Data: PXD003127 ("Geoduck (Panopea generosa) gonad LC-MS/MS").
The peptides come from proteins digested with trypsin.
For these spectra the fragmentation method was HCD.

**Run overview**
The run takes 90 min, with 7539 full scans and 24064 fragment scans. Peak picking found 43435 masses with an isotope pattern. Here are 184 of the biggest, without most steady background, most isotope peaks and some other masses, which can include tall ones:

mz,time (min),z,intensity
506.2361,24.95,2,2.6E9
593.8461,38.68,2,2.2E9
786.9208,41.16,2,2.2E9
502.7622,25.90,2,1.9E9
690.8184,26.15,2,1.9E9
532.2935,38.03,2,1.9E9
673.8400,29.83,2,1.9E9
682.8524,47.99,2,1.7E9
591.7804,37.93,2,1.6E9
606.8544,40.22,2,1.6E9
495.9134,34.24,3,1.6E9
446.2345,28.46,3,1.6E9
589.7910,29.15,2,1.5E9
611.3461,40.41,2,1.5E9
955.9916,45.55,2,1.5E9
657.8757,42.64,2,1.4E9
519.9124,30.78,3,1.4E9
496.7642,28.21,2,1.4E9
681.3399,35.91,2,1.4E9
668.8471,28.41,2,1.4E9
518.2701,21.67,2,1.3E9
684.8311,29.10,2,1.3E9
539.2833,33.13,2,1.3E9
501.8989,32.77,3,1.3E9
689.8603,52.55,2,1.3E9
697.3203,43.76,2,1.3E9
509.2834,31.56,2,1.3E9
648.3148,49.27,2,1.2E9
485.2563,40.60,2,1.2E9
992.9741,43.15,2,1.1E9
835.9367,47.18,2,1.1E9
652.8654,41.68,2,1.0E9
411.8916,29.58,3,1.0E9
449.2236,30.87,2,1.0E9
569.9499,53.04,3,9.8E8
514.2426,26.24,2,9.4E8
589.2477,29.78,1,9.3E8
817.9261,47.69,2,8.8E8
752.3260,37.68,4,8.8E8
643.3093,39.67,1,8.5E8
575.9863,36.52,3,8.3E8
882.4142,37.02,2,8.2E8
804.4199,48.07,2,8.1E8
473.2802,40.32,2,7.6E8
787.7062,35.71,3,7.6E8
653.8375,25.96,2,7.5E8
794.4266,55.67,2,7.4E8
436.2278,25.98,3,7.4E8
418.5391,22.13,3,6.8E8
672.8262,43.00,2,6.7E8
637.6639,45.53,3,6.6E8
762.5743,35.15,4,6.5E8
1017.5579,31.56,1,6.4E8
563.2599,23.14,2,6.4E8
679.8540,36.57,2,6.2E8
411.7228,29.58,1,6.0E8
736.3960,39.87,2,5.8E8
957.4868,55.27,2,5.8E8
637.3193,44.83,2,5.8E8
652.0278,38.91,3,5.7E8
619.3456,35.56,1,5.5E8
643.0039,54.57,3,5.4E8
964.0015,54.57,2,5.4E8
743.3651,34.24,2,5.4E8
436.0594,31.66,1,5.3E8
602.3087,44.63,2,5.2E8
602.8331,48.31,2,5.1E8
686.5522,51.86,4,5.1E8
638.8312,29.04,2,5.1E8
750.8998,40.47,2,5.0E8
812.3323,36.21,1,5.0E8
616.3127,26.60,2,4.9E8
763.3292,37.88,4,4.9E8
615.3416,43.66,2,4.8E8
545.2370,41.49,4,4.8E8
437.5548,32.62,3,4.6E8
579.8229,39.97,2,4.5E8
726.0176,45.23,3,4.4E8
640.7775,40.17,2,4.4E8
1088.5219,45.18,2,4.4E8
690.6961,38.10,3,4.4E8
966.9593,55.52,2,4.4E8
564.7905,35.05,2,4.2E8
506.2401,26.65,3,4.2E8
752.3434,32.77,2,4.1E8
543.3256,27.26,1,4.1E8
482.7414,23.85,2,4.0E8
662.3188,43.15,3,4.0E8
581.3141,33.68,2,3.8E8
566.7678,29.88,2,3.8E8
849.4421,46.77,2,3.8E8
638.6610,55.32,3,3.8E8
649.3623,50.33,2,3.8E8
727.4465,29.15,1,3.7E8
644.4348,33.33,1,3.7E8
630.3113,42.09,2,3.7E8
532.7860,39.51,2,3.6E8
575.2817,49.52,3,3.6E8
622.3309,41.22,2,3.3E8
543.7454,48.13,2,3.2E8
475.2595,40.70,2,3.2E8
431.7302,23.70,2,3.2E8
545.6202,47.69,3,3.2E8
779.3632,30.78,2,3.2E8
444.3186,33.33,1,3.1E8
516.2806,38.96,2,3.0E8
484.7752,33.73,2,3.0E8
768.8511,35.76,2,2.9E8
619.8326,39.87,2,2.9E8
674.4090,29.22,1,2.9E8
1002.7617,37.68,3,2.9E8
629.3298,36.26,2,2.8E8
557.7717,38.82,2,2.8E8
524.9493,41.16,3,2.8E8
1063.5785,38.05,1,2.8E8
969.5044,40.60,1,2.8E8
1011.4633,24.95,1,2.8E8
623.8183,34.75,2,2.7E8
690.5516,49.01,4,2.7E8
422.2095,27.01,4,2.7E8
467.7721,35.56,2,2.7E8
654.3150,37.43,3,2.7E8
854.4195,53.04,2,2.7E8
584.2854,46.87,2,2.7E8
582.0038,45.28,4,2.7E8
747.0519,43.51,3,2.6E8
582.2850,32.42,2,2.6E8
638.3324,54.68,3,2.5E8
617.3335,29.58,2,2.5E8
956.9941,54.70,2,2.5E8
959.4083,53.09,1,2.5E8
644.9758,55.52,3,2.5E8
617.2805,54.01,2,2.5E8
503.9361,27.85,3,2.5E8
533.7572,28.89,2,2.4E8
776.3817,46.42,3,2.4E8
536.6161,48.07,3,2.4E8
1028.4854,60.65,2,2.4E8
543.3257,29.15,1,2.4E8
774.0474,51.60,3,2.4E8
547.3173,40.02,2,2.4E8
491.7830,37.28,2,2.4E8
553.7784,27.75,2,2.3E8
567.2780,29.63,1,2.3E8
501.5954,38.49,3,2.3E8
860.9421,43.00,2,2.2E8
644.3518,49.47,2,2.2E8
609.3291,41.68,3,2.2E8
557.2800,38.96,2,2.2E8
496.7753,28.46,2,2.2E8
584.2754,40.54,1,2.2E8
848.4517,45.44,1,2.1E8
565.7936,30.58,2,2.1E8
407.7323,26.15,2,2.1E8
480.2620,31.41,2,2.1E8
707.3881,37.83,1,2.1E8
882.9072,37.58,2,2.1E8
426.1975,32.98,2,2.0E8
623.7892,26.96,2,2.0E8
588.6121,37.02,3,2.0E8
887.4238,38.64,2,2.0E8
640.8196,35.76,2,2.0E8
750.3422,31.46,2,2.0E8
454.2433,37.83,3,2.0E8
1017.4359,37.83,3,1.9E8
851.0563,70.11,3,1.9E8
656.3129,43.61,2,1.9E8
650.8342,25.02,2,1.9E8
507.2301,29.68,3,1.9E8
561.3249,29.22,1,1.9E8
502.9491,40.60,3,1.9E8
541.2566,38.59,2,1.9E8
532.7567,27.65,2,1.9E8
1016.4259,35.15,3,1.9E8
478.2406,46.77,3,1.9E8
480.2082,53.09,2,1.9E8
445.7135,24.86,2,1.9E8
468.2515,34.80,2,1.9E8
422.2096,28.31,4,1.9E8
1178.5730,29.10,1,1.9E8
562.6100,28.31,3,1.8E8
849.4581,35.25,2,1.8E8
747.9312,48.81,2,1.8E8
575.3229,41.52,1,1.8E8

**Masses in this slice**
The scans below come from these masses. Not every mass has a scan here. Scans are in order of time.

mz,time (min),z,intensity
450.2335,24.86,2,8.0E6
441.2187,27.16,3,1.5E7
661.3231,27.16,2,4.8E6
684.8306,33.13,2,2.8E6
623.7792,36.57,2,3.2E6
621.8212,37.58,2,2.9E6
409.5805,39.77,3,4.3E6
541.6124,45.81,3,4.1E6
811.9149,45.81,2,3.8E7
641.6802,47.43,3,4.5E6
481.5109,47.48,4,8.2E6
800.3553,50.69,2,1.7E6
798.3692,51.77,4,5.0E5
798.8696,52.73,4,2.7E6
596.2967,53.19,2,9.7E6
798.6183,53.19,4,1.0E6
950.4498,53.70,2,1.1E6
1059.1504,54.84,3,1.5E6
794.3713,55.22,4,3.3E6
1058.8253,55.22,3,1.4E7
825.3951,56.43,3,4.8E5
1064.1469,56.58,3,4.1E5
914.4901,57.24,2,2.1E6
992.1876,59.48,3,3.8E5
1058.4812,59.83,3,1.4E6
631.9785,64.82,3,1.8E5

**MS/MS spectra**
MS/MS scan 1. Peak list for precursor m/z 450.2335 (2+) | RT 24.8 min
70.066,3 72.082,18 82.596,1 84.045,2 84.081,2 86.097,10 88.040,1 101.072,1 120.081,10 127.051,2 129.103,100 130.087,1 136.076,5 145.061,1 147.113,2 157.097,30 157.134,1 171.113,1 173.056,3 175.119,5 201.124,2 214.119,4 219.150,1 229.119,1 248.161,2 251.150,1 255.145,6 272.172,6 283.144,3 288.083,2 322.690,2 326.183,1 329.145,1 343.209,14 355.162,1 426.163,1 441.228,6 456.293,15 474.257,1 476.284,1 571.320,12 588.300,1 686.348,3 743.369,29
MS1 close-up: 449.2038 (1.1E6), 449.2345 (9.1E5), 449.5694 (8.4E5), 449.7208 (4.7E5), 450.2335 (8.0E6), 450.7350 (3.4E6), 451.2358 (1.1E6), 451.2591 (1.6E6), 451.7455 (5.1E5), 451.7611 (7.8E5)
ID: GVGDDIAPR
How sure: almost certain
Fragment assignments: {"immonium P": 70.066, "immonium V": 72.082, "immonium L/I": 86.097, "immonium D": 88.040, "a2": 129.103, "int GD-CO": 145.061, "b2": 157.097, "int GD": 173.056, "y1": 175.119, "int DI-CO": 201.124, "b3": 214.119, "int DI": 229.119, "y2-NH3": 255.145, "y2": 272.172, "int GDD": 288.083, "y3-NH3": 326.183, "b4": 329.145, "y3": 343.209, "b5-H2O": 426.163, "parent-H2O++": 441.228, "y4": 456.293, "y5": 571.320, "y6": 686.348, "y7": 743.369}

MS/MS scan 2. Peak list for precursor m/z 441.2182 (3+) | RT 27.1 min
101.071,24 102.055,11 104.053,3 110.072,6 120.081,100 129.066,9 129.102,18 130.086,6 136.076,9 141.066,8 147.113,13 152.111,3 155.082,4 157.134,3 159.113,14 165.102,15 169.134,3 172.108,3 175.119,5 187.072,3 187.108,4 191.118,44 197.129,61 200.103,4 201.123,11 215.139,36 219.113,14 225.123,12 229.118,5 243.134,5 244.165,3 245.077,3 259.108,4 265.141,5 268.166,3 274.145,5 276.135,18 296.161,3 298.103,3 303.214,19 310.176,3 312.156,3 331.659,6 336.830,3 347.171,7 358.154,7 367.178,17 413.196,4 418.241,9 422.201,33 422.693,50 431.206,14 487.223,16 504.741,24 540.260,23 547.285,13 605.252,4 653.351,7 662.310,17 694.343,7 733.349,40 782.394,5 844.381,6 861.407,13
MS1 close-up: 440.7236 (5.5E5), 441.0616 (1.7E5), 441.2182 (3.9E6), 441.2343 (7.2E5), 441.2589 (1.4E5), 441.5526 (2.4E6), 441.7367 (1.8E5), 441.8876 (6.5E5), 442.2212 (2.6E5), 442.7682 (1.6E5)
ID: EIAFQADEDRK
How sure: almost certain
Fragment assignments: {"immonium Q": 101.071, "a1": 102.055, "immonium F": 120.081, "y1-H2O": 129.102, "y1-NH3": 130.086, "y1": 147.113, "y2++": 152.111, "int QA-CO": 172.108, "int AD": 187.072, "int AF-CO": 191.118, "int QA": 200.103, "a2": 215.139, "int AF": 219.113, "b2-H2O": 225.123, "b2": 243.134, "int DE": 245.077, "y4-H2O++": 265.141, "y4++": 274.145, "int FQ": 276.135, "b3-H2O": 296.161, "y2": 303.214, "y5++": 331.659, "y8+++": 336.830, "int AFQ": 347.171, "y6++": 367.178, "y3": 418.241, "y7-H2O++": 422.201, "y7-NH3++": 422.693, "y7++": 431.206, "y8++": 504.741, "y9++": 540.260, "y4": 547.285, "y5": 662.310, "y6": 733.349, "y7-NH3": 844.381, "y7": 861.407}

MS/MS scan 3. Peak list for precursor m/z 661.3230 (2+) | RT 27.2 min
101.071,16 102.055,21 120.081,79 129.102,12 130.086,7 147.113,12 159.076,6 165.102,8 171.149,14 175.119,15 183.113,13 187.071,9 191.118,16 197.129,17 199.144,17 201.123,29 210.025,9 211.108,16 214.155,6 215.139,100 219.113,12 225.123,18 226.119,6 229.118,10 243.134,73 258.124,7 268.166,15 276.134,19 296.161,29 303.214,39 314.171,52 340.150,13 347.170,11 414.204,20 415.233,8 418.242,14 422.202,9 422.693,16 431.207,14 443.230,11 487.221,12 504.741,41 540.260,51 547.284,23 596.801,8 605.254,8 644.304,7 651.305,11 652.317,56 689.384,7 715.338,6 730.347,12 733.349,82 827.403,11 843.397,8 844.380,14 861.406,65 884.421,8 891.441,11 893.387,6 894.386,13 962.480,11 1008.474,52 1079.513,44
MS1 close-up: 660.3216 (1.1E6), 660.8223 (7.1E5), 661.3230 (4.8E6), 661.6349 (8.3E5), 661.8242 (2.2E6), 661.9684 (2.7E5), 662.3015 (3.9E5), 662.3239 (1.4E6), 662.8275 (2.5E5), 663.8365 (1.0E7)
Same neutral mass as scan 2, in a different charge state and at about the same time. Shared peaks include scan 2's y2, y3, y4, y6, y7, y7++, y8++ and y9++.
ID: EIAFQADEDRK
How sure: almost certain
Fragment assignments: {"immonium Q": 101.071, "a1": 102.055, "immonium F": 120.081, "y1-H2O": 129.102, "y1-NH3": 130.086, "y1": 147.113, "int AD-CO": 159.076, "int AD": 187.071, "int AF-CO": 191.118, "a2": 215.139, "int AF": 219.113, "b2-H2O": 225.123, "b2": 243.134, "int FQ": 276.134, "b3-H2O": 296.161, "y2": 303.214, "b3": 314.171, "int AFQ": 347.170, "y3": 418.242, "y7-H2O++": 422.202, "y7-NH3++": 422.693, "y7++": 431.207, "b4-H2O": 443.230, "y8++": 504.741, "y9++": 540.260, "y4": 547.284, "y10++": 596.801, "y5-H2O": 644.304, "parent-H2O++": 652.317, "y6-H2O": 715.338, "y6": 733.349, "y7-H2O": 843.397, "y7-NH3": 844.380, "y7": 861.406, "y8": 1008.474, "y9": 1079.513}

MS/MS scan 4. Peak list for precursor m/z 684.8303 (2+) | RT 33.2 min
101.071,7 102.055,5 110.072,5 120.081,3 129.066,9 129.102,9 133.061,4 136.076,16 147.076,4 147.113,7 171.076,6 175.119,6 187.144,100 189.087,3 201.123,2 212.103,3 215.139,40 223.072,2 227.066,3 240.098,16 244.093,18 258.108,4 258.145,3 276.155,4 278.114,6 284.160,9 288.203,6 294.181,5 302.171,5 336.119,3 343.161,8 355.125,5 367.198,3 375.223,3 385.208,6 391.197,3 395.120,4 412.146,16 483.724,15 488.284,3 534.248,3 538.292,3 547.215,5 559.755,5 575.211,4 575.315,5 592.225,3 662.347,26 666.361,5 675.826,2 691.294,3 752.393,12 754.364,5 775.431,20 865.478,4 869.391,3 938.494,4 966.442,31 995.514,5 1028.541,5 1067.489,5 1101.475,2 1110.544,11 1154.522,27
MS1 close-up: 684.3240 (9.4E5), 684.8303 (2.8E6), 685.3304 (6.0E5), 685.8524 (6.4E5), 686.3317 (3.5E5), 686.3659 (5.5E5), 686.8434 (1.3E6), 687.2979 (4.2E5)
ID: EQN[+0.9840]GYISSAELR isolated at M+1
How sure: highly likely
Fragment assignments: {"immonium Q": 101.071, "a1": 102.055, "immonium Y": 136.076, "y1": 175.119, "b2-H2O": 240.098, "b2": 258.108, "y2": 288.203, "int N[+0.9840]GY": 336.119, "b3-H2O": 355.125, "b4-H2O": 412.146, "y4": 488.284, "b5-H2O": 575.211, "y5": 575.315, "y6": 662.347, "y7": 775.431, "y8": 938.494, "y9": 995.514, "y10": 1110.544}

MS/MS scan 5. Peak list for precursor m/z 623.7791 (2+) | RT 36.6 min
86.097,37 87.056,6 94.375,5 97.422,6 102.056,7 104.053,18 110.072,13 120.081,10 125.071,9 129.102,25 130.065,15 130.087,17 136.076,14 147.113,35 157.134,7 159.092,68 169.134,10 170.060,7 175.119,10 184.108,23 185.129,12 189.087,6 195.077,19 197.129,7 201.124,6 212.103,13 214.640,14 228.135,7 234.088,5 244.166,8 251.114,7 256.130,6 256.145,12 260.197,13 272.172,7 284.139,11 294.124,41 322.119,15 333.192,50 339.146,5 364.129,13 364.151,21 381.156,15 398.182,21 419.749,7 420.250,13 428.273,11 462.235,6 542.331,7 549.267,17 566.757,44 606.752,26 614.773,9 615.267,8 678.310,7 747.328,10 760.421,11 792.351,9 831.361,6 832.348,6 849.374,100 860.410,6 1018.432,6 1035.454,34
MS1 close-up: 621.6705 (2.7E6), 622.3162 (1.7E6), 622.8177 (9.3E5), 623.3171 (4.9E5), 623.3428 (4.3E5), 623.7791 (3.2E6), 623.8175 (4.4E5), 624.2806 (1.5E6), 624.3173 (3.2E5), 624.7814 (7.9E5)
ID: NPWGNESEWK
How sure: almost certain
Fragment assignments: {"a1": 87.056, "immonium E": 102.056, "y1-H2O": 129.102, "y1-NH3": 130.087, "y1": 147.113, "immonium W": 159.092, "a2": 184.108, "b2-NH3": 195.077, "b2": 212.103, "int PW-CO": 256.145, "int PW": 284.139, "y2": 333.192, "b3-NH3": 381.156, "b3": 398.182, "y3": 462.235, "y4": 549.267, "y9++": 566.757, "parent-H2O++": 614.773, "parent-NH3++": 615.267, "y5": 678.310, "y6": 792.351, "y7-H2O": 831.361, "y7-NH3": 832.348, "y7": 849.374, "y8-NH3": 1018.432, "y8": 1035.454}

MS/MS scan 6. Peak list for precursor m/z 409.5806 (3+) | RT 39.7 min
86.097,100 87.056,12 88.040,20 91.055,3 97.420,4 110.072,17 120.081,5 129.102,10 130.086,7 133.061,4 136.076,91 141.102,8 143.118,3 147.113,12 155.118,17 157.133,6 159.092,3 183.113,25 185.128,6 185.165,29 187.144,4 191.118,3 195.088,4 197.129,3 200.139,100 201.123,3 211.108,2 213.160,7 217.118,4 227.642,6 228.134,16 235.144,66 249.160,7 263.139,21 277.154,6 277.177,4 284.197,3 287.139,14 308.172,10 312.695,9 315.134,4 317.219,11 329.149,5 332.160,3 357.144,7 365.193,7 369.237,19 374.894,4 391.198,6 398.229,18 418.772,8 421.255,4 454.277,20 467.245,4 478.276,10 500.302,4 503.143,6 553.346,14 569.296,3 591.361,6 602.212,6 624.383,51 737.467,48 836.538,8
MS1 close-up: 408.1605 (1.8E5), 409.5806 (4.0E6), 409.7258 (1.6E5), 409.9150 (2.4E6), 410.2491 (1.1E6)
ID: NLYVIAVHGIK
How sure: almost certain
Fragment assignments: {"immonium L/I": 86.097, "a1": 87.056, "immonium H": 110.072, "y1-H2O": 129.102, "y1-NH3": 130.086, "immonium Y": 136.076, "y1": 147.113, "int IA-CO": 157.133, "int IA": 185.128, "int VI-CO": 185.165, "int HG": 195.088, "a2": 200.139, "b2-NH3": 211.108, "int VI": 213.160, "y4++": 227.642, "b2": 228.134, "int YV-CO": 235.144, "int LY-CO": 249.160, "int YV": 263.139, "int LY": 277.154, "y5++": 277.177, "int VIA": 284.197, "int AVH": 308.172, "y6++": 312.695, "y3": 317.219, "int AVHG": 365.193, "y7++": 369.237, "b3": 391.198, "y8++": 418.772, "int IAVH": 421.255, "y4": 454.277, "y9++": 500.302, "y5": 553.346, "y6": 624.383, "y7": 737.467, "y8": 836.538}

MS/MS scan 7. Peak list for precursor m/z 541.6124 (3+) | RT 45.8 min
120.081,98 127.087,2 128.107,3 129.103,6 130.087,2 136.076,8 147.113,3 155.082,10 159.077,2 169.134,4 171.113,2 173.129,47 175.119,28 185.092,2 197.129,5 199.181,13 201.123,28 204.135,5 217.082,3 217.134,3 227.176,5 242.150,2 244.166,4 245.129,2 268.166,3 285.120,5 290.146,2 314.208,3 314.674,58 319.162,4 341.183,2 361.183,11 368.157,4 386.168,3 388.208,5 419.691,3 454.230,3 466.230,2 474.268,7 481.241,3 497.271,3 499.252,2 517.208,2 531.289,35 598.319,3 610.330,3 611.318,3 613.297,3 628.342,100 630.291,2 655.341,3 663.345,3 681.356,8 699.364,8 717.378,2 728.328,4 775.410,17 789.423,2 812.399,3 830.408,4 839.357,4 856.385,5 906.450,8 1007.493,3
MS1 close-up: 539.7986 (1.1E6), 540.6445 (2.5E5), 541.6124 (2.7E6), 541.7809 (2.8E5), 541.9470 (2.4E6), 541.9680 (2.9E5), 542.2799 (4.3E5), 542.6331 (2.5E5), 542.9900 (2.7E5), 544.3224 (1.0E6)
ID: TVLSGGTTMFPGIADR
How sure: almost certain
Fragment assignments: {"immonium F": 120.081, "int PG-CO": 127.087, "int PG": 155.082, "int GT": 159.077, "int GI": 171.113, "a2": 173.129, "y1": 175.119, "b2": 201.123, "int FP-CO": 217.134, "int GIA": 242.150, "int FP": 245.129, "int PGI": 268.166, "y2": 290.146, "b3": 314.208, "y6++": 314.674, "y3": 361.183, "y7++": 388.208, "int PGIAD": 454.230, "y4": 474.268, "b6-H2O": 497.271, "y5": 531.289, "b7-H2O": 598.319, "y6-H2O": 610.330, "y6-NH3": 611.318, "y6": 628.342, "b8-H2O": 699.364, "b8": 717.378, "y7": 775.410, "b9-H2O": 830.408, "y8": 906.450, "y9": 1007.493}

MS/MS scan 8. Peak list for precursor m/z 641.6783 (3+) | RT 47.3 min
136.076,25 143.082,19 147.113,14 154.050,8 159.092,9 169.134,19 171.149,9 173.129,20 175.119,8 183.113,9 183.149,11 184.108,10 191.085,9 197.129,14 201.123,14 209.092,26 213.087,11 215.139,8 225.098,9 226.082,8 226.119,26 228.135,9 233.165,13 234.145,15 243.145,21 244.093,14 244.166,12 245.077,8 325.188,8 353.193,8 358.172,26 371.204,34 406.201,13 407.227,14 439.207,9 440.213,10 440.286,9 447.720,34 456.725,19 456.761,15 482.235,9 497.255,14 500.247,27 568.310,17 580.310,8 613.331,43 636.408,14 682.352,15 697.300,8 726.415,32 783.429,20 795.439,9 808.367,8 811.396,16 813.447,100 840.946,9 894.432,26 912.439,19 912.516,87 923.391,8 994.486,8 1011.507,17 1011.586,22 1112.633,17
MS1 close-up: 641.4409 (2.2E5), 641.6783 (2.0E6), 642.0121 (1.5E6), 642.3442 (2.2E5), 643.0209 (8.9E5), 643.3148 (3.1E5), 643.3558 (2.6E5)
ID: NKDPINETVVELLSHSK
How sure: almost certain
Fragment assignments: {"y1": 147.113, "int TV-CO": 173.129, "int TV-H2O": 183.113, "int TV": 201.123, "int DP": 213.087, "int SH": 225.098, "int NE-H2O": 226.082, "b2-NH3": 226.119, "int IN": 228.135, "y2": 234.145, "b2": 243.145, "int NE": 244.093, "int PIN": 325.188, "y3-H2O": 353.193, "b3": 358.172, "y3": 371.204, "b7++": 406.201, "y7++": 407.227, "int DPIN": 440.213, "b8-H2O++": 447.720, "b8++": 456.725, "y8++": 456.761, "b9-H2O++": 497.255, "b5": 568.310, "b6": 682.352, "y14++": 783.429, "y7-H2O": 795.439, "b7": 811.396, "y7": 813.447, "y15++": 840.946, "b8-H2O": 894.432, "b8": 912.439, "y8": 912.516, "b9-NH3": 994.486, "b9": 1011.507, "y9": 1011.586, "y10": 1112.633}

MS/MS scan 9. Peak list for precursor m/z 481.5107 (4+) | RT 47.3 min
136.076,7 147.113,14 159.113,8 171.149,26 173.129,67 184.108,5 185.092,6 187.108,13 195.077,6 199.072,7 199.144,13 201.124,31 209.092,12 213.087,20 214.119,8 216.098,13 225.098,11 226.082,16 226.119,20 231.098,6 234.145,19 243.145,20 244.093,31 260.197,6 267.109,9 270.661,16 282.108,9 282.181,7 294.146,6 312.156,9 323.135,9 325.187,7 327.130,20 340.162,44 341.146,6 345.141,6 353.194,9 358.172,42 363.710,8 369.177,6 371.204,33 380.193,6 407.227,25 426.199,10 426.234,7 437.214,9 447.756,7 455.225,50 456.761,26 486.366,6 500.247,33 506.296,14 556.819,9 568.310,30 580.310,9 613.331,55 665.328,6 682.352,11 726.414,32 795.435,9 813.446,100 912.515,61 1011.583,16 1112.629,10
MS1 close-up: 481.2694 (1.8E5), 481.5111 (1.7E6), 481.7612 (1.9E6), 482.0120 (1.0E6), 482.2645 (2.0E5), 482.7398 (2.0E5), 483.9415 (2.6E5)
The same neutral mass as scan 8, in a different charge state and at about the same time. The peaks in common include scan 8's y2, y3, y7, y7++, y8, y8++, y9 and y10.
ID: NKDPINETVVELLSHSK
How sure: almost certain
Fragment assignments: {"y1": 147.113, "int VV-CO": 171.149, "int TV-CO": 173.129, "int DP-CO": 185.092, "int VV": 199.144, "int TV": 201.124, "int DP": 213.087, "int NE-CO": 216.098, "int SH": 225.098, "int NE-H2O": 226.082, "b2-NH3": 226.119, "int ET": 231.098, "y2": 234.145, "b2": 243.145, "int NE": 244.093, "int PIN": 325.187, "int NET-H2O": 327.130, "b3-H2O": 340.162, "b3-NH3": 341.146, "int NET": 345.141, "y3-H2O": 353.194, "b3": 358.172, "y3": 371.204, "y7++": 407.227, "b4-H2O": 437.214, "y8-H2O++": 447.756, "b4": 455.225, "y8++": 456.761, "y9++": 506.296, "y10++": 556.819, "b5": 568.310, "b6-NH3": 665.328, "b6": 682.352, "y7-H2O": 795.435, "y7": 813.446, "y8": 912.515, "y9": 1011.583, "y10": 1112.629}

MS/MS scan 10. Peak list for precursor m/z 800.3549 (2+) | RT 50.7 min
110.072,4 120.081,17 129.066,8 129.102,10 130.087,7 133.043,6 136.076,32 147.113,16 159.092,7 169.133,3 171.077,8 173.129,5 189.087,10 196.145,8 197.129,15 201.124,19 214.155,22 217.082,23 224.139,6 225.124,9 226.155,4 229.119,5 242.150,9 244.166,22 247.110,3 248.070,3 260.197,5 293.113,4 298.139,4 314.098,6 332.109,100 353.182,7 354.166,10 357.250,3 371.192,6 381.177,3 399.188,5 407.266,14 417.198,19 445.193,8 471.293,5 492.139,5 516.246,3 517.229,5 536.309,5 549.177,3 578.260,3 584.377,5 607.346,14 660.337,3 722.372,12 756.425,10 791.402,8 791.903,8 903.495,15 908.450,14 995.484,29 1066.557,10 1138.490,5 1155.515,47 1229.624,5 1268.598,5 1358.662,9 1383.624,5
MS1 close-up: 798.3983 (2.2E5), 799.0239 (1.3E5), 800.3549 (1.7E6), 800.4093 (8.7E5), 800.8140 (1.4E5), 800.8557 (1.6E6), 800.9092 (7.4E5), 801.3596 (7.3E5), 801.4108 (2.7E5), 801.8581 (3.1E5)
ID: TDDIC[+57.0215]SWDAEFLK
How sure: almost certain
Fragment assignments: {"immonium F": 120.081, "y1-H2O": 129.102, "y1-NH3": 130.087, "immonium C(cam)": 133.043, "y1": 147.113, "immonium W": 159.092, "a2": 189.087, "int DI-CO": 201.124, "b2": 217.082, "int DI": 229.119, "int C[+57.0215]S": 248.070, "y2": 260.197, "b3-H2O": 314.098, "b3": 332.109, "y3": 407.266, "a4": 417.198, "b4": 445.193, "y4": 536.309, "int C[+57.0215]SWD": 549.177, "y9++": 578.260, "y5": 607.346, "y6": 722.372, "y7": 908.450, "y8": 995.484, "y9-NH3": 1138.490, "y9": 1155.515, "y10": 1268.598, "y11": 1383.624}

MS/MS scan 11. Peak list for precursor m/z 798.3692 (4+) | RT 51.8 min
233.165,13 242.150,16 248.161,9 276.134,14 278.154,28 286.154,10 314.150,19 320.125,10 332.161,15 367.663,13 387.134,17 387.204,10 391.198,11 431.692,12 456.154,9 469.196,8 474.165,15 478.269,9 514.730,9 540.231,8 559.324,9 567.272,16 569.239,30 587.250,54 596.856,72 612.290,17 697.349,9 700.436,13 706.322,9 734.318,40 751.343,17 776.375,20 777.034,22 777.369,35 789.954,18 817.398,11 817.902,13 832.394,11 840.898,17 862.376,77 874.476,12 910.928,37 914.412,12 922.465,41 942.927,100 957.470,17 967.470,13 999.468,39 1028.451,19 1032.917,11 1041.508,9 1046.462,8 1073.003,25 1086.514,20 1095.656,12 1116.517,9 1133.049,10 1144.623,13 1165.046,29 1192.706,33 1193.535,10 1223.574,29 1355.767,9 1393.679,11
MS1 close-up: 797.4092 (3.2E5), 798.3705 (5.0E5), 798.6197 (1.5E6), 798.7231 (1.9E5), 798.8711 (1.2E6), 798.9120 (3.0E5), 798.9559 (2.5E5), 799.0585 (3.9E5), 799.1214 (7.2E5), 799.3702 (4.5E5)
ID: C[+57.0215]PESLFQPSFLGM[+15.9949]ESAGIHETTYNSIMK
How sure: almost certain
Fragment assignments: {"int AGI": 242.150, "int FQ": 276.134, "y2": 278.154, "int PSF-H2O": 314.150, "int PSF": 332.161, "b3": 387.134, "b4-H2O": 456.154, "b4": 474.165, "y4": 478.269, "b5-H2O": 569.239, "b5": 587.250, "y10++": 612.290, "y12++": 697.349, "a6": 706.322, "b6": 734.318, "y14++": 776.375, "y21+++": 777.034, "y21+++ M+1": 777.369, "y15++": 840.898, "b7": 862.376, "y17-CH4SO++": 910.928, "y16++": 914.412, "y17++": 942.927, "y8": 957.470, "y18-CH4SO++": 967.470, "y18++": 999.468, "b9-H2O": 1028.451, "b9": 1046.462, "y19++": 1073.003, "y9": 1086.514, "y20++": 1116.517, "y21-CH4SO++": 1133.049, "y21++": 1165.046, "b10": 1193.535, "y10": 1223.574, "y12": 1393.679}

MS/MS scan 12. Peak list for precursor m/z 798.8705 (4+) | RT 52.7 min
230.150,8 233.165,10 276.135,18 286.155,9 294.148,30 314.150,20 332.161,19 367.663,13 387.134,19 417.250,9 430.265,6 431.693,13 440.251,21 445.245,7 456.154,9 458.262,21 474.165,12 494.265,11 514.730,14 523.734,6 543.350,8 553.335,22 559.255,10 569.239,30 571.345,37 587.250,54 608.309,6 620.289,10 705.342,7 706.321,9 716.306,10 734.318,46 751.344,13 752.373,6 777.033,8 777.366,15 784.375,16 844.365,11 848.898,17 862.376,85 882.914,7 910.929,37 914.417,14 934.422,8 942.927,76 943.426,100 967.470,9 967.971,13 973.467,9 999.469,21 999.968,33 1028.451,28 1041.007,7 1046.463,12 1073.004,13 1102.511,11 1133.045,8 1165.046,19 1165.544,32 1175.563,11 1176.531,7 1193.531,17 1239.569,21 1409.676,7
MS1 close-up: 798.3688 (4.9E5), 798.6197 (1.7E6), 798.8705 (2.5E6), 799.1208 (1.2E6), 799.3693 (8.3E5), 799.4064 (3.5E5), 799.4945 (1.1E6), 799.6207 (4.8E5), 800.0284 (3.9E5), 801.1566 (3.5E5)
ID: C[+57.0215]PESLFQPSFLGMESAGIHETTYNSIM[+15.9949]K isolated at M+2
How sure: highly likely
Fragment assignments: {"y2-CH4SO": 230.150, "int FQ": 276.135, "y2": 294.148, "int PSF-H2O": 314.150, "int PSF": 332.161, "b3": 387.134, "y4-CH4SO": 430.265, "int PSFL": 445.245, "b4-H2O": 456.154, "b4": 474.165, "y4": 494.265, "a5": 559.255, "b5-H2O": 569.239, "b5": 587.250, "y5": 608.309, "y10++": 620.289, "y12++": 705.342, "a6": 706.321, "b6-H2O": 716.306, "b6": 734.318, "y14-CH4SO++": 752.373, "y21+++": 777.033, "y21+++ M+1": 777.366, "y14++": 784.375, "b7-H2O": 844.365, "y15++": 848.898, "b7": 862.376, "y17-CH4SO++": 910.929, "y16++": 914.417, "y17-NH3++": 934.422, "y17++": 942.927, "y17++ M+1": 943.426, "y18-CH4SO++": 967.470, "y18-CH4SO++ M+1": 967.971, "y8": 973.467, "y18++": 999.469, "y18++ M+1": 999.968, "b9-H2O": 1028.451, "y19-CH4SO++": 1041.007, "b9": 1046.463, "y19++": 1073.004, "y9": 1102.511, "y21-CH4SO++": 1133.045, "y21++": 1165.046, "y21++ M+1": 1165.544, "y10-CH4SO": 1175.563, "b10": 1193.531, "y10": 1239.569, "y12": 1409.676}

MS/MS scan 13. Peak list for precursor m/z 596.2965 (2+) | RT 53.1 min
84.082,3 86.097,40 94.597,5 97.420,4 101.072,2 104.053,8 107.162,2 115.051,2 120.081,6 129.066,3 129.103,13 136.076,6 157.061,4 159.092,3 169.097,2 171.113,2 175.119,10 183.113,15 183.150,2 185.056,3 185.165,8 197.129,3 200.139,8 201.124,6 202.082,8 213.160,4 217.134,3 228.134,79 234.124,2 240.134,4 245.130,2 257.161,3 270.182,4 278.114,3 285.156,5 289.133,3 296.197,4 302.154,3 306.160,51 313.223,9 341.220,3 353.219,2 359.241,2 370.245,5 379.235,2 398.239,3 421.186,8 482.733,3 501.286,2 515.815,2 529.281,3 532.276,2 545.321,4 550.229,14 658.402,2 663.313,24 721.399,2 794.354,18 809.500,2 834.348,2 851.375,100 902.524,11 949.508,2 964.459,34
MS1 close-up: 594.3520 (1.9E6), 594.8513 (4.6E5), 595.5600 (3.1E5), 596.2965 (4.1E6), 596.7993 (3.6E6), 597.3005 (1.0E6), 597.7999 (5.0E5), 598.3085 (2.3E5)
ID: AGVLGMLEDMR
How sure: almost certain
Fragment assignments: {"immonium L/I": 86.097, "a2": 101.072, "immonium M": 104.053, "b2": 129.066, "int LG": 171.113, "y1": 175.119, "int VL-CO": 185.165, "a3": 200.139, "int VL": 213.160, "b3": 228.134, "int ML": 245.130, "int GVL": 270.182, "y2-NH3": 289.133, "int LGM": 302.154, "y2": 306.160, "a4": 313.223, "b4": 341.220, "a5": 370.245, "b5": 398.239, "y3": 421.186, "y8++": 482.733, "a6": 501.286, "b6": 529.281, "y4": 550.229, "y5": 663.313, "y6": 794.354, "y7-NH3": 834.348, "y7": 851.375, "y8": 964.459}

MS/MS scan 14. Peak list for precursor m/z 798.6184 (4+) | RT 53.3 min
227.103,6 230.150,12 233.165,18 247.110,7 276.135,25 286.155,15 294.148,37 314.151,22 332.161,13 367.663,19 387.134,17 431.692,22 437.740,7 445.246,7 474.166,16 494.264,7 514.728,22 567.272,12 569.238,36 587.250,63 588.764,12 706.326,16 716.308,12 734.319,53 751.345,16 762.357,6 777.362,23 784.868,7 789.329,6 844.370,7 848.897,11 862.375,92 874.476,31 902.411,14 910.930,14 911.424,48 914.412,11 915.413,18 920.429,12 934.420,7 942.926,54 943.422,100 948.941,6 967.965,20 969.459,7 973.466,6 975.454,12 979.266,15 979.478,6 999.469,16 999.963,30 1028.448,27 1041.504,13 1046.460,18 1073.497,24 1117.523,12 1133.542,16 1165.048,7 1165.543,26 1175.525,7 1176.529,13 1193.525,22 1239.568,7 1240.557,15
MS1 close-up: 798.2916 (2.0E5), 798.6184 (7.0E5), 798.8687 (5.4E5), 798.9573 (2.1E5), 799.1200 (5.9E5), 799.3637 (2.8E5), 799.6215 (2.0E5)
ID: C[+57.0215]PESLFQPSFLGMESAGIHETTYNSIM[+15.9949]K isolated at M+1
How sure: highly likely
Fragment assignments: {"int PE": 227.103, "y2-CH4SO": 230.150, "int FQ": 276.135, "y2": 294.148, "int PSF-H2O": 314.151, "int PSF": 332.161, "b3": 387.134, "int PSFL": 445.246, "b4": 474.166, "y4": 494.264, "b5-H2O": 569.238, "b5": 587.250, "a6": 706.326, "b6-H2O": 716.308, "b6": 734.319, "b7-H2O": 844.370, "y15++": 848.897, "b7": 862.375, "y17-CH4SO++": 910.930, "y17-CH4SO++ M+1": 911.424, "y16++": 914.412, "y17-NH3++": 934.420, "y17++": 942.926, "y17++ M+1": 943.422, "y8": 973.466, "y18++": 999.469, "y18++ M+1": 999.963, "b9-H2O": 1028.448, "b9": 1046.460, "y21++": 1165.048, "a10": 1165.543, "b10-H2O": 1175.525, "b10-H2O M+1": 1176.529, "b10": 1193.525, "y10": 1239.568}

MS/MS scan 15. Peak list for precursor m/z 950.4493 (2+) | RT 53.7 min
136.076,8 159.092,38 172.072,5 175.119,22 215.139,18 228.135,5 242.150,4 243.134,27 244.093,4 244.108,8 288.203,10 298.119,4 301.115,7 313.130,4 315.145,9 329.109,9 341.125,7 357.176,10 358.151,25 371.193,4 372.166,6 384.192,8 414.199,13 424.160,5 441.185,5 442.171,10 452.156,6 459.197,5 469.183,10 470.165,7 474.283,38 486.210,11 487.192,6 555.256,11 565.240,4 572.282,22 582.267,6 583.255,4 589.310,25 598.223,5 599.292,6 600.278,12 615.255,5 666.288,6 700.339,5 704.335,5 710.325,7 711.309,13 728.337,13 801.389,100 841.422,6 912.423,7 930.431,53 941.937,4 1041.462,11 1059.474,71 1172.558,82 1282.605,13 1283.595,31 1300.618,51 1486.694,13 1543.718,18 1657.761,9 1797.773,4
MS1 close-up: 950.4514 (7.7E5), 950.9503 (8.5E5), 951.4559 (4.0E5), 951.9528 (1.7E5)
ID: IENGWQVEEPDEWLR
How sure: highly likely
Runners-up: IENGWQVEEPEDWLR, less likely
The order of two neighbouring residues is in doubt.
Fragment assignments for the first candidate: {"immonium W": 159.092, "int NG": 172.072, "y1": 175.119, "a2": 215.139, "int QV": 228.135, "b2": 243.134, "int EN": 244.093, "int GW": 244.108, "y2": 288.203, "int ENG": 301.115, "int WQ": 315.145, "b3": 357.176, "int NGW": 358.151, "int GWQ": 372.166, "b4": 414.199, "y3": 474.283, "int NGWQ": 486.210, "int ENGW": 487.192, "a5": 572.282, "b5-H2O": 582.267, "b5-NH3": 583.255, "b5": 600.278, "y5-H2O": 700.339, "b6-H2O": 710.325, "b6-NH3": 711.309, "b6": 728.337, "parent-NH3++": 941.937, "y9": 1172.558, "y10-H2O": 1282.605, "y10-NH3": 1283.595, "y10": 1300.618, "y11": 1486.694, "y12": 1543.718, "y13": 1657.761}

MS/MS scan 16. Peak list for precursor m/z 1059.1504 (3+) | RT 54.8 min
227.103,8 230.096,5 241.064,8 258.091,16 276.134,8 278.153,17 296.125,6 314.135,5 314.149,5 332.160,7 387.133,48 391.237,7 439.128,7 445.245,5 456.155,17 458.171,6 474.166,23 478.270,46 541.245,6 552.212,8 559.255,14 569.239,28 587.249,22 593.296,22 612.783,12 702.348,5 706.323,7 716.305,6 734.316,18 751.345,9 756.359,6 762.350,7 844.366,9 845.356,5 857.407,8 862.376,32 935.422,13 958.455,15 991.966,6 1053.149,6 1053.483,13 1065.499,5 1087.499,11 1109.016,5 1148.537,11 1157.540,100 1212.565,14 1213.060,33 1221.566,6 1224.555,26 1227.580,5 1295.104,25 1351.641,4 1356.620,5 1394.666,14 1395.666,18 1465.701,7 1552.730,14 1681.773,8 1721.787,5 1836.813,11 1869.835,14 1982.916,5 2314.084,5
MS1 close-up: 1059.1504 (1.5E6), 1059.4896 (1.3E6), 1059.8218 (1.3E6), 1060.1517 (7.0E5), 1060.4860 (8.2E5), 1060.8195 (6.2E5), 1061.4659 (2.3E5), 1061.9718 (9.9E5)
Compared with scan 11, this peptide measures about 15.02 Da lighter. The peaks in common include that scan's b3, b4, b5, b6, b7, y2 and y4. Shifted by that mass, divided by the ion's charge: scan 11's y17++ to 935.422, y18++ to 991.966, y19++ to 1065.499, y20++ to 1109.016, y21++ to 1157.540.
ID: C[+57.0215]PESLFQPSFLGMESAGIHETTYN[+0.9840]SIMK
How sure: almost certain
Fragment assignments: {"int PE": 227.103, "a2": 230.096, "b2": 258.091, "int FQ": 276.134, "y2": 278.153, "int PES-H2O": 296.125, "int PES": 314.135, "int PSF-H2O": 314.149, "int PSF": 332.160, "b3": 387.133, "y3": 391.237, "int PSFL": 445.245, "b4-H2O": 456.155, "b4": 474.166, "y4": 478.270, "a5": 559.255, "b5-H2O": 569.239, "b5": 587.249, "y5": 593.296, "y10++": 612.783, "int PESLFQ": 702.348, "a6": 706.323, "b6-H2O": 716.305, "b6": 734.316, "y6": 756.359, "b7-H2O": 844.366, "b7-NH3": 845.356, "y7": 857.407, "b7": 862.376, "y17++": 935.422, "y8": 958.455, "y18++": 991.966, "parent-H2O+++": 1053.149, "parent-NH3+++": 1053.483, "y19++": 1065.499, "y9": 1087.499, "y20++": 1109.016, "y21-H2O++": 1148.537, "y21++": 1157.540, "y22-H2O++": 1212.565, "y22-NH3++": 1213.060, "y22++": 1221.566, "y10": 1224.555, "y23++": 1295.104, "y24++": 1351.641, "y12": 1394.666, "y12 M+1": 1395.666, "y13": 1465.701, "y14": 1552.730, "y15": 1681.773, "y17": 1869.835, "y18": 1982.916, "y21": 2314.084}

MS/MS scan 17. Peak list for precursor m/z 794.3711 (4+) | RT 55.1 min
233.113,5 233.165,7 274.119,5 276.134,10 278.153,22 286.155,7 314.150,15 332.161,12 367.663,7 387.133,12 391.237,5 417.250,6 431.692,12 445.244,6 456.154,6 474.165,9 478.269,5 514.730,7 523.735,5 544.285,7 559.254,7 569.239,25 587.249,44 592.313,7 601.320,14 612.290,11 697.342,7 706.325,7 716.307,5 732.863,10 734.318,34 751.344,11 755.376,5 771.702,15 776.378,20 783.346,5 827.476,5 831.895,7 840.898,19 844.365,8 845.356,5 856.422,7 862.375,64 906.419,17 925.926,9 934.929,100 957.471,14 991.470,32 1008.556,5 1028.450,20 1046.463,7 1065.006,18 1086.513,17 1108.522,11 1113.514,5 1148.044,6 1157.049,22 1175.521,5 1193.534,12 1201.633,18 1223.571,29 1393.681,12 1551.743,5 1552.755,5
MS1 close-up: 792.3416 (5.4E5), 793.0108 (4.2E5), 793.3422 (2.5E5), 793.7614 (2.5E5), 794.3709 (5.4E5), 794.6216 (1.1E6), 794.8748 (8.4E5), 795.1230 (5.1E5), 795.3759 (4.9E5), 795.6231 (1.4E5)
Relative to scan 16, this peptide measures about 0.97 Da lighter. Recurring here: scan 16's b3, b4, b5, b6, b7, y2, y3 and y4. Shifted by that mass: scan 16's y5 to 592.313, y6 to 755.376, y7 to 856.422, y8 to 957.471, y9 to 1086.513.
ID: C[+57.0215]PESLFQPSFLGMESAGIHETTYNSIMK
How sure: highly likely
Fragment assignments: {"int FQ": 276.134, "y2": 278.153, "int PSF-H2O": 314.150, "int PSF": 332.161, "b3": 387.133, "y3": 391.237, "int PSFL": 445.244, "b4-H2O": 456.154, "b4": 474.165, "y4": 478.269, "a5": 559.254, "b5-H2O": 569.239, "b5": 587.249, "y5": 592.313, "y10++": 612.290, "y12++": 697.342, "a6": 706.325, "b6-H2O": 716.307, "y13++": 732.863, "b6": 734.318, "y6": 755.376, "y21+++": 771.702, "y14++": 776.378, "y15-H2O++": 831.895, "y15++": 840.898, "b7-H2O": 844.365, "b7-NH3": 845.356, "y7": 856.422, "b7": 862.375, "y16++": 906.419, "y17-H2O++": 925.926, "y17++": 934.929, "y8": 957.471, "y18++": 991.470, "b9-H2O": 1028.450, "b9": 1046.463, "y19++": 1065.006, "y9": 1086.513, "y20++": 1108.522, "y21-H2O++": 1148.044, "y21++": 1157.049, "b10-H2O": 1175.521, "b10": 1193.534, "y10": 1223.571, "y12": 1393.681, "y14": 1551.743, "y14 M+1": 1552.755}

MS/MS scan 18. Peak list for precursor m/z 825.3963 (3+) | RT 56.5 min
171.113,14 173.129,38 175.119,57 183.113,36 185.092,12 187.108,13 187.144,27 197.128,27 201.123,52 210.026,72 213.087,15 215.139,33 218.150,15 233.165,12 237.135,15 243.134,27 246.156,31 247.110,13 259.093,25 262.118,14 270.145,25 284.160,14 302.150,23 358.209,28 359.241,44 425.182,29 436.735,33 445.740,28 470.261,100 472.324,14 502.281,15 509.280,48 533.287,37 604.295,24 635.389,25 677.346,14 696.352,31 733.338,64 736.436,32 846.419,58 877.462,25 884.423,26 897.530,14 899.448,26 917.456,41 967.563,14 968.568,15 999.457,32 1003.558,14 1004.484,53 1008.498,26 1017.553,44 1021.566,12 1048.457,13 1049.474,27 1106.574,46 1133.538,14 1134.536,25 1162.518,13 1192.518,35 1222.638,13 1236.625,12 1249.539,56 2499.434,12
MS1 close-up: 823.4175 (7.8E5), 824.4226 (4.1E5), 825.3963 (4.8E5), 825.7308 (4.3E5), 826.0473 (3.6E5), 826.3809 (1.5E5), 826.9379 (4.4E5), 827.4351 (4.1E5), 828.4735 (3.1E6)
ID: EKEELQAALEEAESALEQEEAK
How sure: highly likely
Fragment assignments: {"b3-H2O++": 185.092, "y2-NH3": 201.123, "y2": 218.150, "y5": 604.295, "y6": 733.338, "y7": 846.419, "b8": 899.448, "y8": 917.456, "y9": 1004.484, "y10": 1133.538}

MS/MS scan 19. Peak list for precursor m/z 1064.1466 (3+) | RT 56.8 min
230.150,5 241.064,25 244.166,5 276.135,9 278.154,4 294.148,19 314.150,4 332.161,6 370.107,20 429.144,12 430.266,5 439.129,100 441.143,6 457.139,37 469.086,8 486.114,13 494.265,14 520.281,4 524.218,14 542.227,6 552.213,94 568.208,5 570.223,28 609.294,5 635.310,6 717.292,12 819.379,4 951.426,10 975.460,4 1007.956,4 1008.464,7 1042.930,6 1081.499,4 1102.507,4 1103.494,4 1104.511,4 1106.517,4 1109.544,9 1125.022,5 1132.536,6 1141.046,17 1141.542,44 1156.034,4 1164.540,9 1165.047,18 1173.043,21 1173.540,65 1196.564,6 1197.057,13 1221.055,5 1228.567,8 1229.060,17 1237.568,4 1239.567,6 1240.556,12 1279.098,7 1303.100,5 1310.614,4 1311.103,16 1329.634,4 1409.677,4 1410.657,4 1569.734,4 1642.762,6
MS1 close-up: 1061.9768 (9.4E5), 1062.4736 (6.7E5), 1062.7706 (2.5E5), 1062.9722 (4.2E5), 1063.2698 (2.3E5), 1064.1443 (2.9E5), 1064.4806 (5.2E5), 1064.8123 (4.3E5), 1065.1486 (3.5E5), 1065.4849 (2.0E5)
Against scan 16, this peptide measures about 14.99 Da heavier. Shifted by that mass, divided by the ion's charge: scan 16's y9 to 1102.507, y10 to 1239.567, y12 to 1409.677, y21++ to 1165.047.
ID: C[+57.0215]PESLFQPSFLGMESAGIHETTYNSIM[+15.9949]K
How sure: highly likely
Fragment assignments: {"y2-CH4SO": 230.150, "y2": 294.148, "y4-CH4SO": 430.266, "y4": 494.265, "y9": 1102.507, "y21-H2O++": 1156.034, "y21++": 1165.047, "y10": 1239.567, "y12": 1409.677}

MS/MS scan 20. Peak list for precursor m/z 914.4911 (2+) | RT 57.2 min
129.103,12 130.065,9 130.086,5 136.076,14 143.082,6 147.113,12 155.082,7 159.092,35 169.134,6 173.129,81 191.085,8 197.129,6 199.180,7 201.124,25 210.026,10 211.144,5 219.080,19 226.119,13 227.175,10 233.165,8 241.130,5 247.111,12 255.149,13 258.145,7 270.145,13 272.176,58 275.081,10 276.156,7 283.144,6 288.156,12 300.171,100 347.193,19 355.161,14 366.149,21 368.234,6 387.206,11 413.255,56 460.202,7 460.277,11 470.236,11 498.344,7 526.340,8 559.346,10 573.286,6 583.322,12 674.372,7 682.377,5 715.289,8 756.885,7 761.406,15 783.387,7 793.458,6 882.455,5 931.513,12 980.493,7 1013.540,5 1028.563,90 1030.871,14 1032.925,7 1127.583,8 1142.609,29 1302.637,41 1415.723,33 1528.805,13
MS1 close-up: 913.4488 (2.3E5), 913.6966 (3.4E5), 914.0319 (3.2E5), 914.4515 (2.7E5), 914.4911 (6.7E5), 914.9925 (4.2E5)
ID: WLLLC[+57.0215]NPGLSDVIAEK
How sure: almost certain
Fragment assignments: {"y1-H2O": 129.103, "y1-NH3": 130.086, "y1": 147.113, "int PG": 155.082, "immonium W": 159.092, "int LS-CO": 173.129, "int LL-CO": 199.180, "int LS": 201.124, "int LL": 227.175, "y2-H2O": 258.145, "a2": 272.176, "int C[+57.0215]N": 275.081, "y2": 276.156, "b2": 300.171, "y3": 347.193, "int LLC[+57.0215]": 387.206, "b3": 413.255, "y4": 460.277, "a4": 498.344, "b4": 526.340, "y5": 559.346, "y6": 674.372, "y7": 761.406, "b6-NH3": 783.387, "y9": 931.513, "y10": 1028.563, "y11": 1142.609, "y12": 1302.637, "y13": 1415.723, "y14": 1528.805}

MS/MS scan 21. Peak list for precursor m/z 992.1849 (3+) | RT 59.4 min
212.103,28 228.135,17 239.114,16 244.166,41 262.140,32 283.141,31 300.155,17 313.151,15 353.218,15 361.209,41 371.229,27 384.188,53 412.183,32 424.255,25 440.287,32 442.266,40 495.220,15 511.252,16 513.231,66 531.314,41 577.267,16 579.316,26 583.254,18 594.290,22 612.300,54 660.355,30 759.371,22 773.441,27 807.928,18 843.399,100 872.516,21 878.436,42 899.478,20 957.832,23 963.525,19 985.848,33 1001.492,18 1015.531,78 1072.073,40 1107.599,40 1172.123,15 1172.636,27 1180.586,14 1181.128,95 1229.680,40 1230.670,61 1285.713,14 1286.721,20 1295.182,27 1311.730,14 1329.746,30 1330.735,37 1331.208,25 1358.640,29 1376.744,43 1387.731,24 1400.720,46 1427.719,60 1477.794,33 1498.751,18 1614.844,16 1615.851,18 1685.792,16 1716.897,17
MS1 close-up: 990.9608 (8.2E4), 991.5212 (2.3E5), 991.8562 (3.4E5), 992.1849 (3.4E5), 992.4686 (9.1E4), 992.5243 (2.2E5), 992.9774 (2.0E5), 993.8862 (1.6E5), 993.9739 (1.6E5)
ID: VANATKIALYETPTGWKFFGNLMDASK isolated at M+1
How sure: about even
Runners-up: NLSSLC[+57.0215]QSVKLLETSIPLRESPQMSR isolated at M+1, less likely
Another sequence also explains some of the peaks.
Fragment assignments for the first candidate: {"b11-NH3++": 579.316, "parent-H2O+++": 985.848, "b16": 1716.897}

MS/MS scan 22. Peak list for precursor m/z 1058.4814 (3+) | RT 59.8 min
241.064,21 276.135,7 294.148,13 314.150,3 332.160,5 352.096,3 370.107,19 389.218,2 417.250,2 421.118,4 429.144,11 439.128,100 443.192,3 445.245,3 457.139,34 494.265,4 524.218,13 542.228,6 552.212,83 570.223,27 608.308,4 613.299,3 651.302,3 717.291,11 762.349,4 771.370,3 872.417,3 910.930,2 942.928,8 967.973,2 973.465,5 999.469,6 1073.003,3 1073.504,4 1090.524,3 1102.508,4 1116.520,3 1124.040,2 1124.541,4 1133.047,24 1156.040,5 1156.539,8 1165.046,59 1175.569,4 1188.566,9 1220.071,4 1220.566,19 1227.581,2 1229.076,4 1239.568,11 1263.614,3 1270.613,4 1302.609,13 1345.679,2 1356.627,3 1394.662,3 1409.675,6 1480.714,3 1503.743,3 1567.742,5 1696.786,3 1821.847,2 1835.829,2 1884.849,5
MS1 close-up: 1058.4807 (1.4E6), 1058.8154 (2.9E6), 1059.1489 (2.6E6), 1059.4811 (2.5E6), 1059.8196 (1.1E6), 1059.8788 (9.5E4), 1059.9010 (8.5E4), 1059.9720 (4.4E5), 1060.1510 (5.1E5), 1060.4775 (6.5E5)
Relative to scan 19, the neutral mass is about 17.00 Da lighter. Shared peaks include scan 19's y2, y4, y9, y10, y12 and y21++.
ID: C[+39.9949]PESLFQPSFLGMESAGIHETTYNSIM[+15.9949]K
How sure: more likely than not
Fragment assignments: {"b2": 241.064, "int FQ": 276.135, "y2": 294.148, "int PSF-H2O": 314.150, "int PSF": 332.160, "b3-H2O": 352.096, "b3": 370.107, "int LFQ": 389.218, "a4": 429.144, "b4-H2O": 439.128, "int PSFL": 445.245, "b4": 457.139, "y4": 494.265, "a5": 542.228, "b5-H2O": 552.212, "b5": 570.223, "y5": 608.308, "b6": 717.291, "y6": 771.370, "y7": 872.417, "y17-CH4SO++": 910.930, "y17++": 942.928, "y8": 973.465, "y18++": 999.469, "y19++": 1073.003, "y19++ M+1": 1073.504, "y9": 1102.508, "y20++": 1116.520, "y21-CH4SO++": 1133.047, "y21-H2O++": 1156.040, "y21-NH3++": 1156.539, "y21++": 1165.046, "y10-CH4SO": 1175.569, "y22-H2O++": 1220.071, "y22-NH3++": 1220.566, "y22++": 1229.076, "y10": 1239.568, "y23-CH4SO++": 1270.613, "y23++": 1302.609, "y12-CH4SO": 1345.679, "y12": 1409.675, "y13": 1480.714, "y14-CH4SO": 1503.743, "y14": 1567.742, "y15": 1696.786, "y17": 1884.849}

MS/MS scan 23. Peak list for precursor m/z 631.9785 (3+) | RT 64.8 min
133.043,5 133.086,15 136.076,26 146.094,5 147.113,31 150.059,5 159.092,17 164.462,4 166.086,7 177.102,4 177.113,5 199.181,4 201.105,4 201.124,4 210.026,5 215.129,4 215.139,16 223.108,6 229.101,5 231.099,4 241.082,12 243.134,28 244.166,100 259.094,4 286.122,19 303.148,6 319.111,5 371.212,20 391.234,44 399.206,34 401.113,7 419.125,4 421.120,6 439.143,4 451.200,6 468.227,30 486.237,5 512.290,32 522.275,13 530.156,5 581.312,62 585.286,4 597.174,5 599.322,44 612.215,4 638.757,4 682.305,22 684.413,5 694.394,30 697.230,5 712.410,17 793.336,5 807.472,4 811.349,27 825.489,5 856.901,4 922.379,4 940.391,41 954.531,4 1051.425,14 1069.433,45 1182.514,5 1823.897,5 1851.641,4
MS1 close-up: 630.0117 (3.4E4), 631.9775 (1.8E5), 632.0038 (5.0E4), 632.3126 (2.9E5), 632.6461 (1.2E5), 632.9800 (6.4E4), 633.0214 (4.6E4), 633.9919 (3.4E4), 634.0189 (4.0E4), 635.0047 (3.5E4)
ID: PMGILSILEEEC[+57.0215]MFPK
How sure: almost certain
Fragment assignments: {"immonium C(cam)": 133.043, "y1": 147.113, "a2": 201.105, "int LS": 201.124, "int LE-CO": 215.139, "b2": 229.101, "int EE-CO": 231.099, "int EE-H2O": 241.082, "int LE": 243.134, "y2": 244.166, "int EE": 259.094, "b3": 286.122, "a4": 371.212, "y3": 391.234, "b4": 399.206, "int EEC[+57.0215]-H2O": 401.113, "int EEC[+57.0215]": 419.125, "int EC[+57.0215]M": 421.120, "b5": 512.290, "y4": 522.275, "b6-H2O": 581.312, "b6": 599.322, "y5": 682.305, "a7": 684.413, "b7-H2O": 694.394, "b7": 712.410, "y6-H2O": 793.336, "y6": 811.349, "b8": 825.489, "y7-H2O": 922.379, "y7": 940.391, "b9": 954.531, "y8-H2O": 1051.425, "y8": 1069.433, "y9": 1182.514}

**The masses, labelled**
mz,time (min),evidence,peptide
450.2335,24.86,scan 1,GVGDDIAPR
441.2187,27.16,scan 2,EIAFQADEDRK
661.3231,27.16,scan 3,EIAFQADEDRK
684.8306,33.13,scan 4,EQN[+0.9840]GYISSAELR isolated at M+1
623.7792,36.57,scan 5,NPWGNESEWK
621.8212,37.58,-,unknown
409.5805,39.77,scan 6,NLYVIAVHGIK
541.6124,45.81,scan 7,TVLSGGTTMFPGIADR
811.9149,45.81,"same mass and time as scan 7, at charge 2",TVLSGGTTMFPGIADR
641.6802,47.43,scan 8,NKDPINETVVELLSHSK
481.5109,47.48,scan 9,NKDPINETVVELLSHSK
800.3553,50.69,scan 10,TDDIC[+57.0215]SWDAEFLK
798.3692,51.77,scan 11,C[+57.0215]PESLFQPSFLGM[+15.9949]ESAGIHETTYNSIMK
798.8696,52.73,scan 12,C[+57.0215]PESLFQPSFLGMESAGIHETTYNSIM[+15.9949]K isolated at M+2
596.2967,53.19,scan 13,AGVLGMLEDMR
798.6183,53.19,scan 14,C[+57.0215]PESLFQPSFLGMESAGIHETTYNSIM[+15.9949]K isolated at M+1
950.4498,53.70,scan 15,IENGWQVEEPDEWLR
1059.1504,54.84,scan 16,C[+57.0215]PESLFQPSFLGMESAGIHETTYN[+0.9840]SIMK
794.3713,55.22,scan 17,C[+57.0215]PESLFQPSFLGMESAGIHETTYNSIMK
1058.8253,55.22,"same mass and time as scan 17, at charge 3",C[+57.0215]PESLFQPSFLGMESAGIHETTYNSIMK
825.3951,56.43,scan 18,EKEELQAALEEAESALEQEEAK
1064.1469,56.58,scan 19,C[+57.0215]PESLFQPSFLGMESAGIHETTYNSIM[+15.9949]K
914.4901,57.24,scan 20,WLLLC[+57.0215]NPGLSDVIAEK
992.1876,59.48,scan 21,VANATKIALYETPTGWKFFGNLMDASK isolated at M+1 (uncertain)
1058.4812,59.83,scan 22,C[+39.9949]PESLFQPSFLGMESAGIHETTYNSIM[+15.9949]K (uncertain)
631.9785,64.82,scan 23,PMGILSILEEEC[+57.0215]MFPK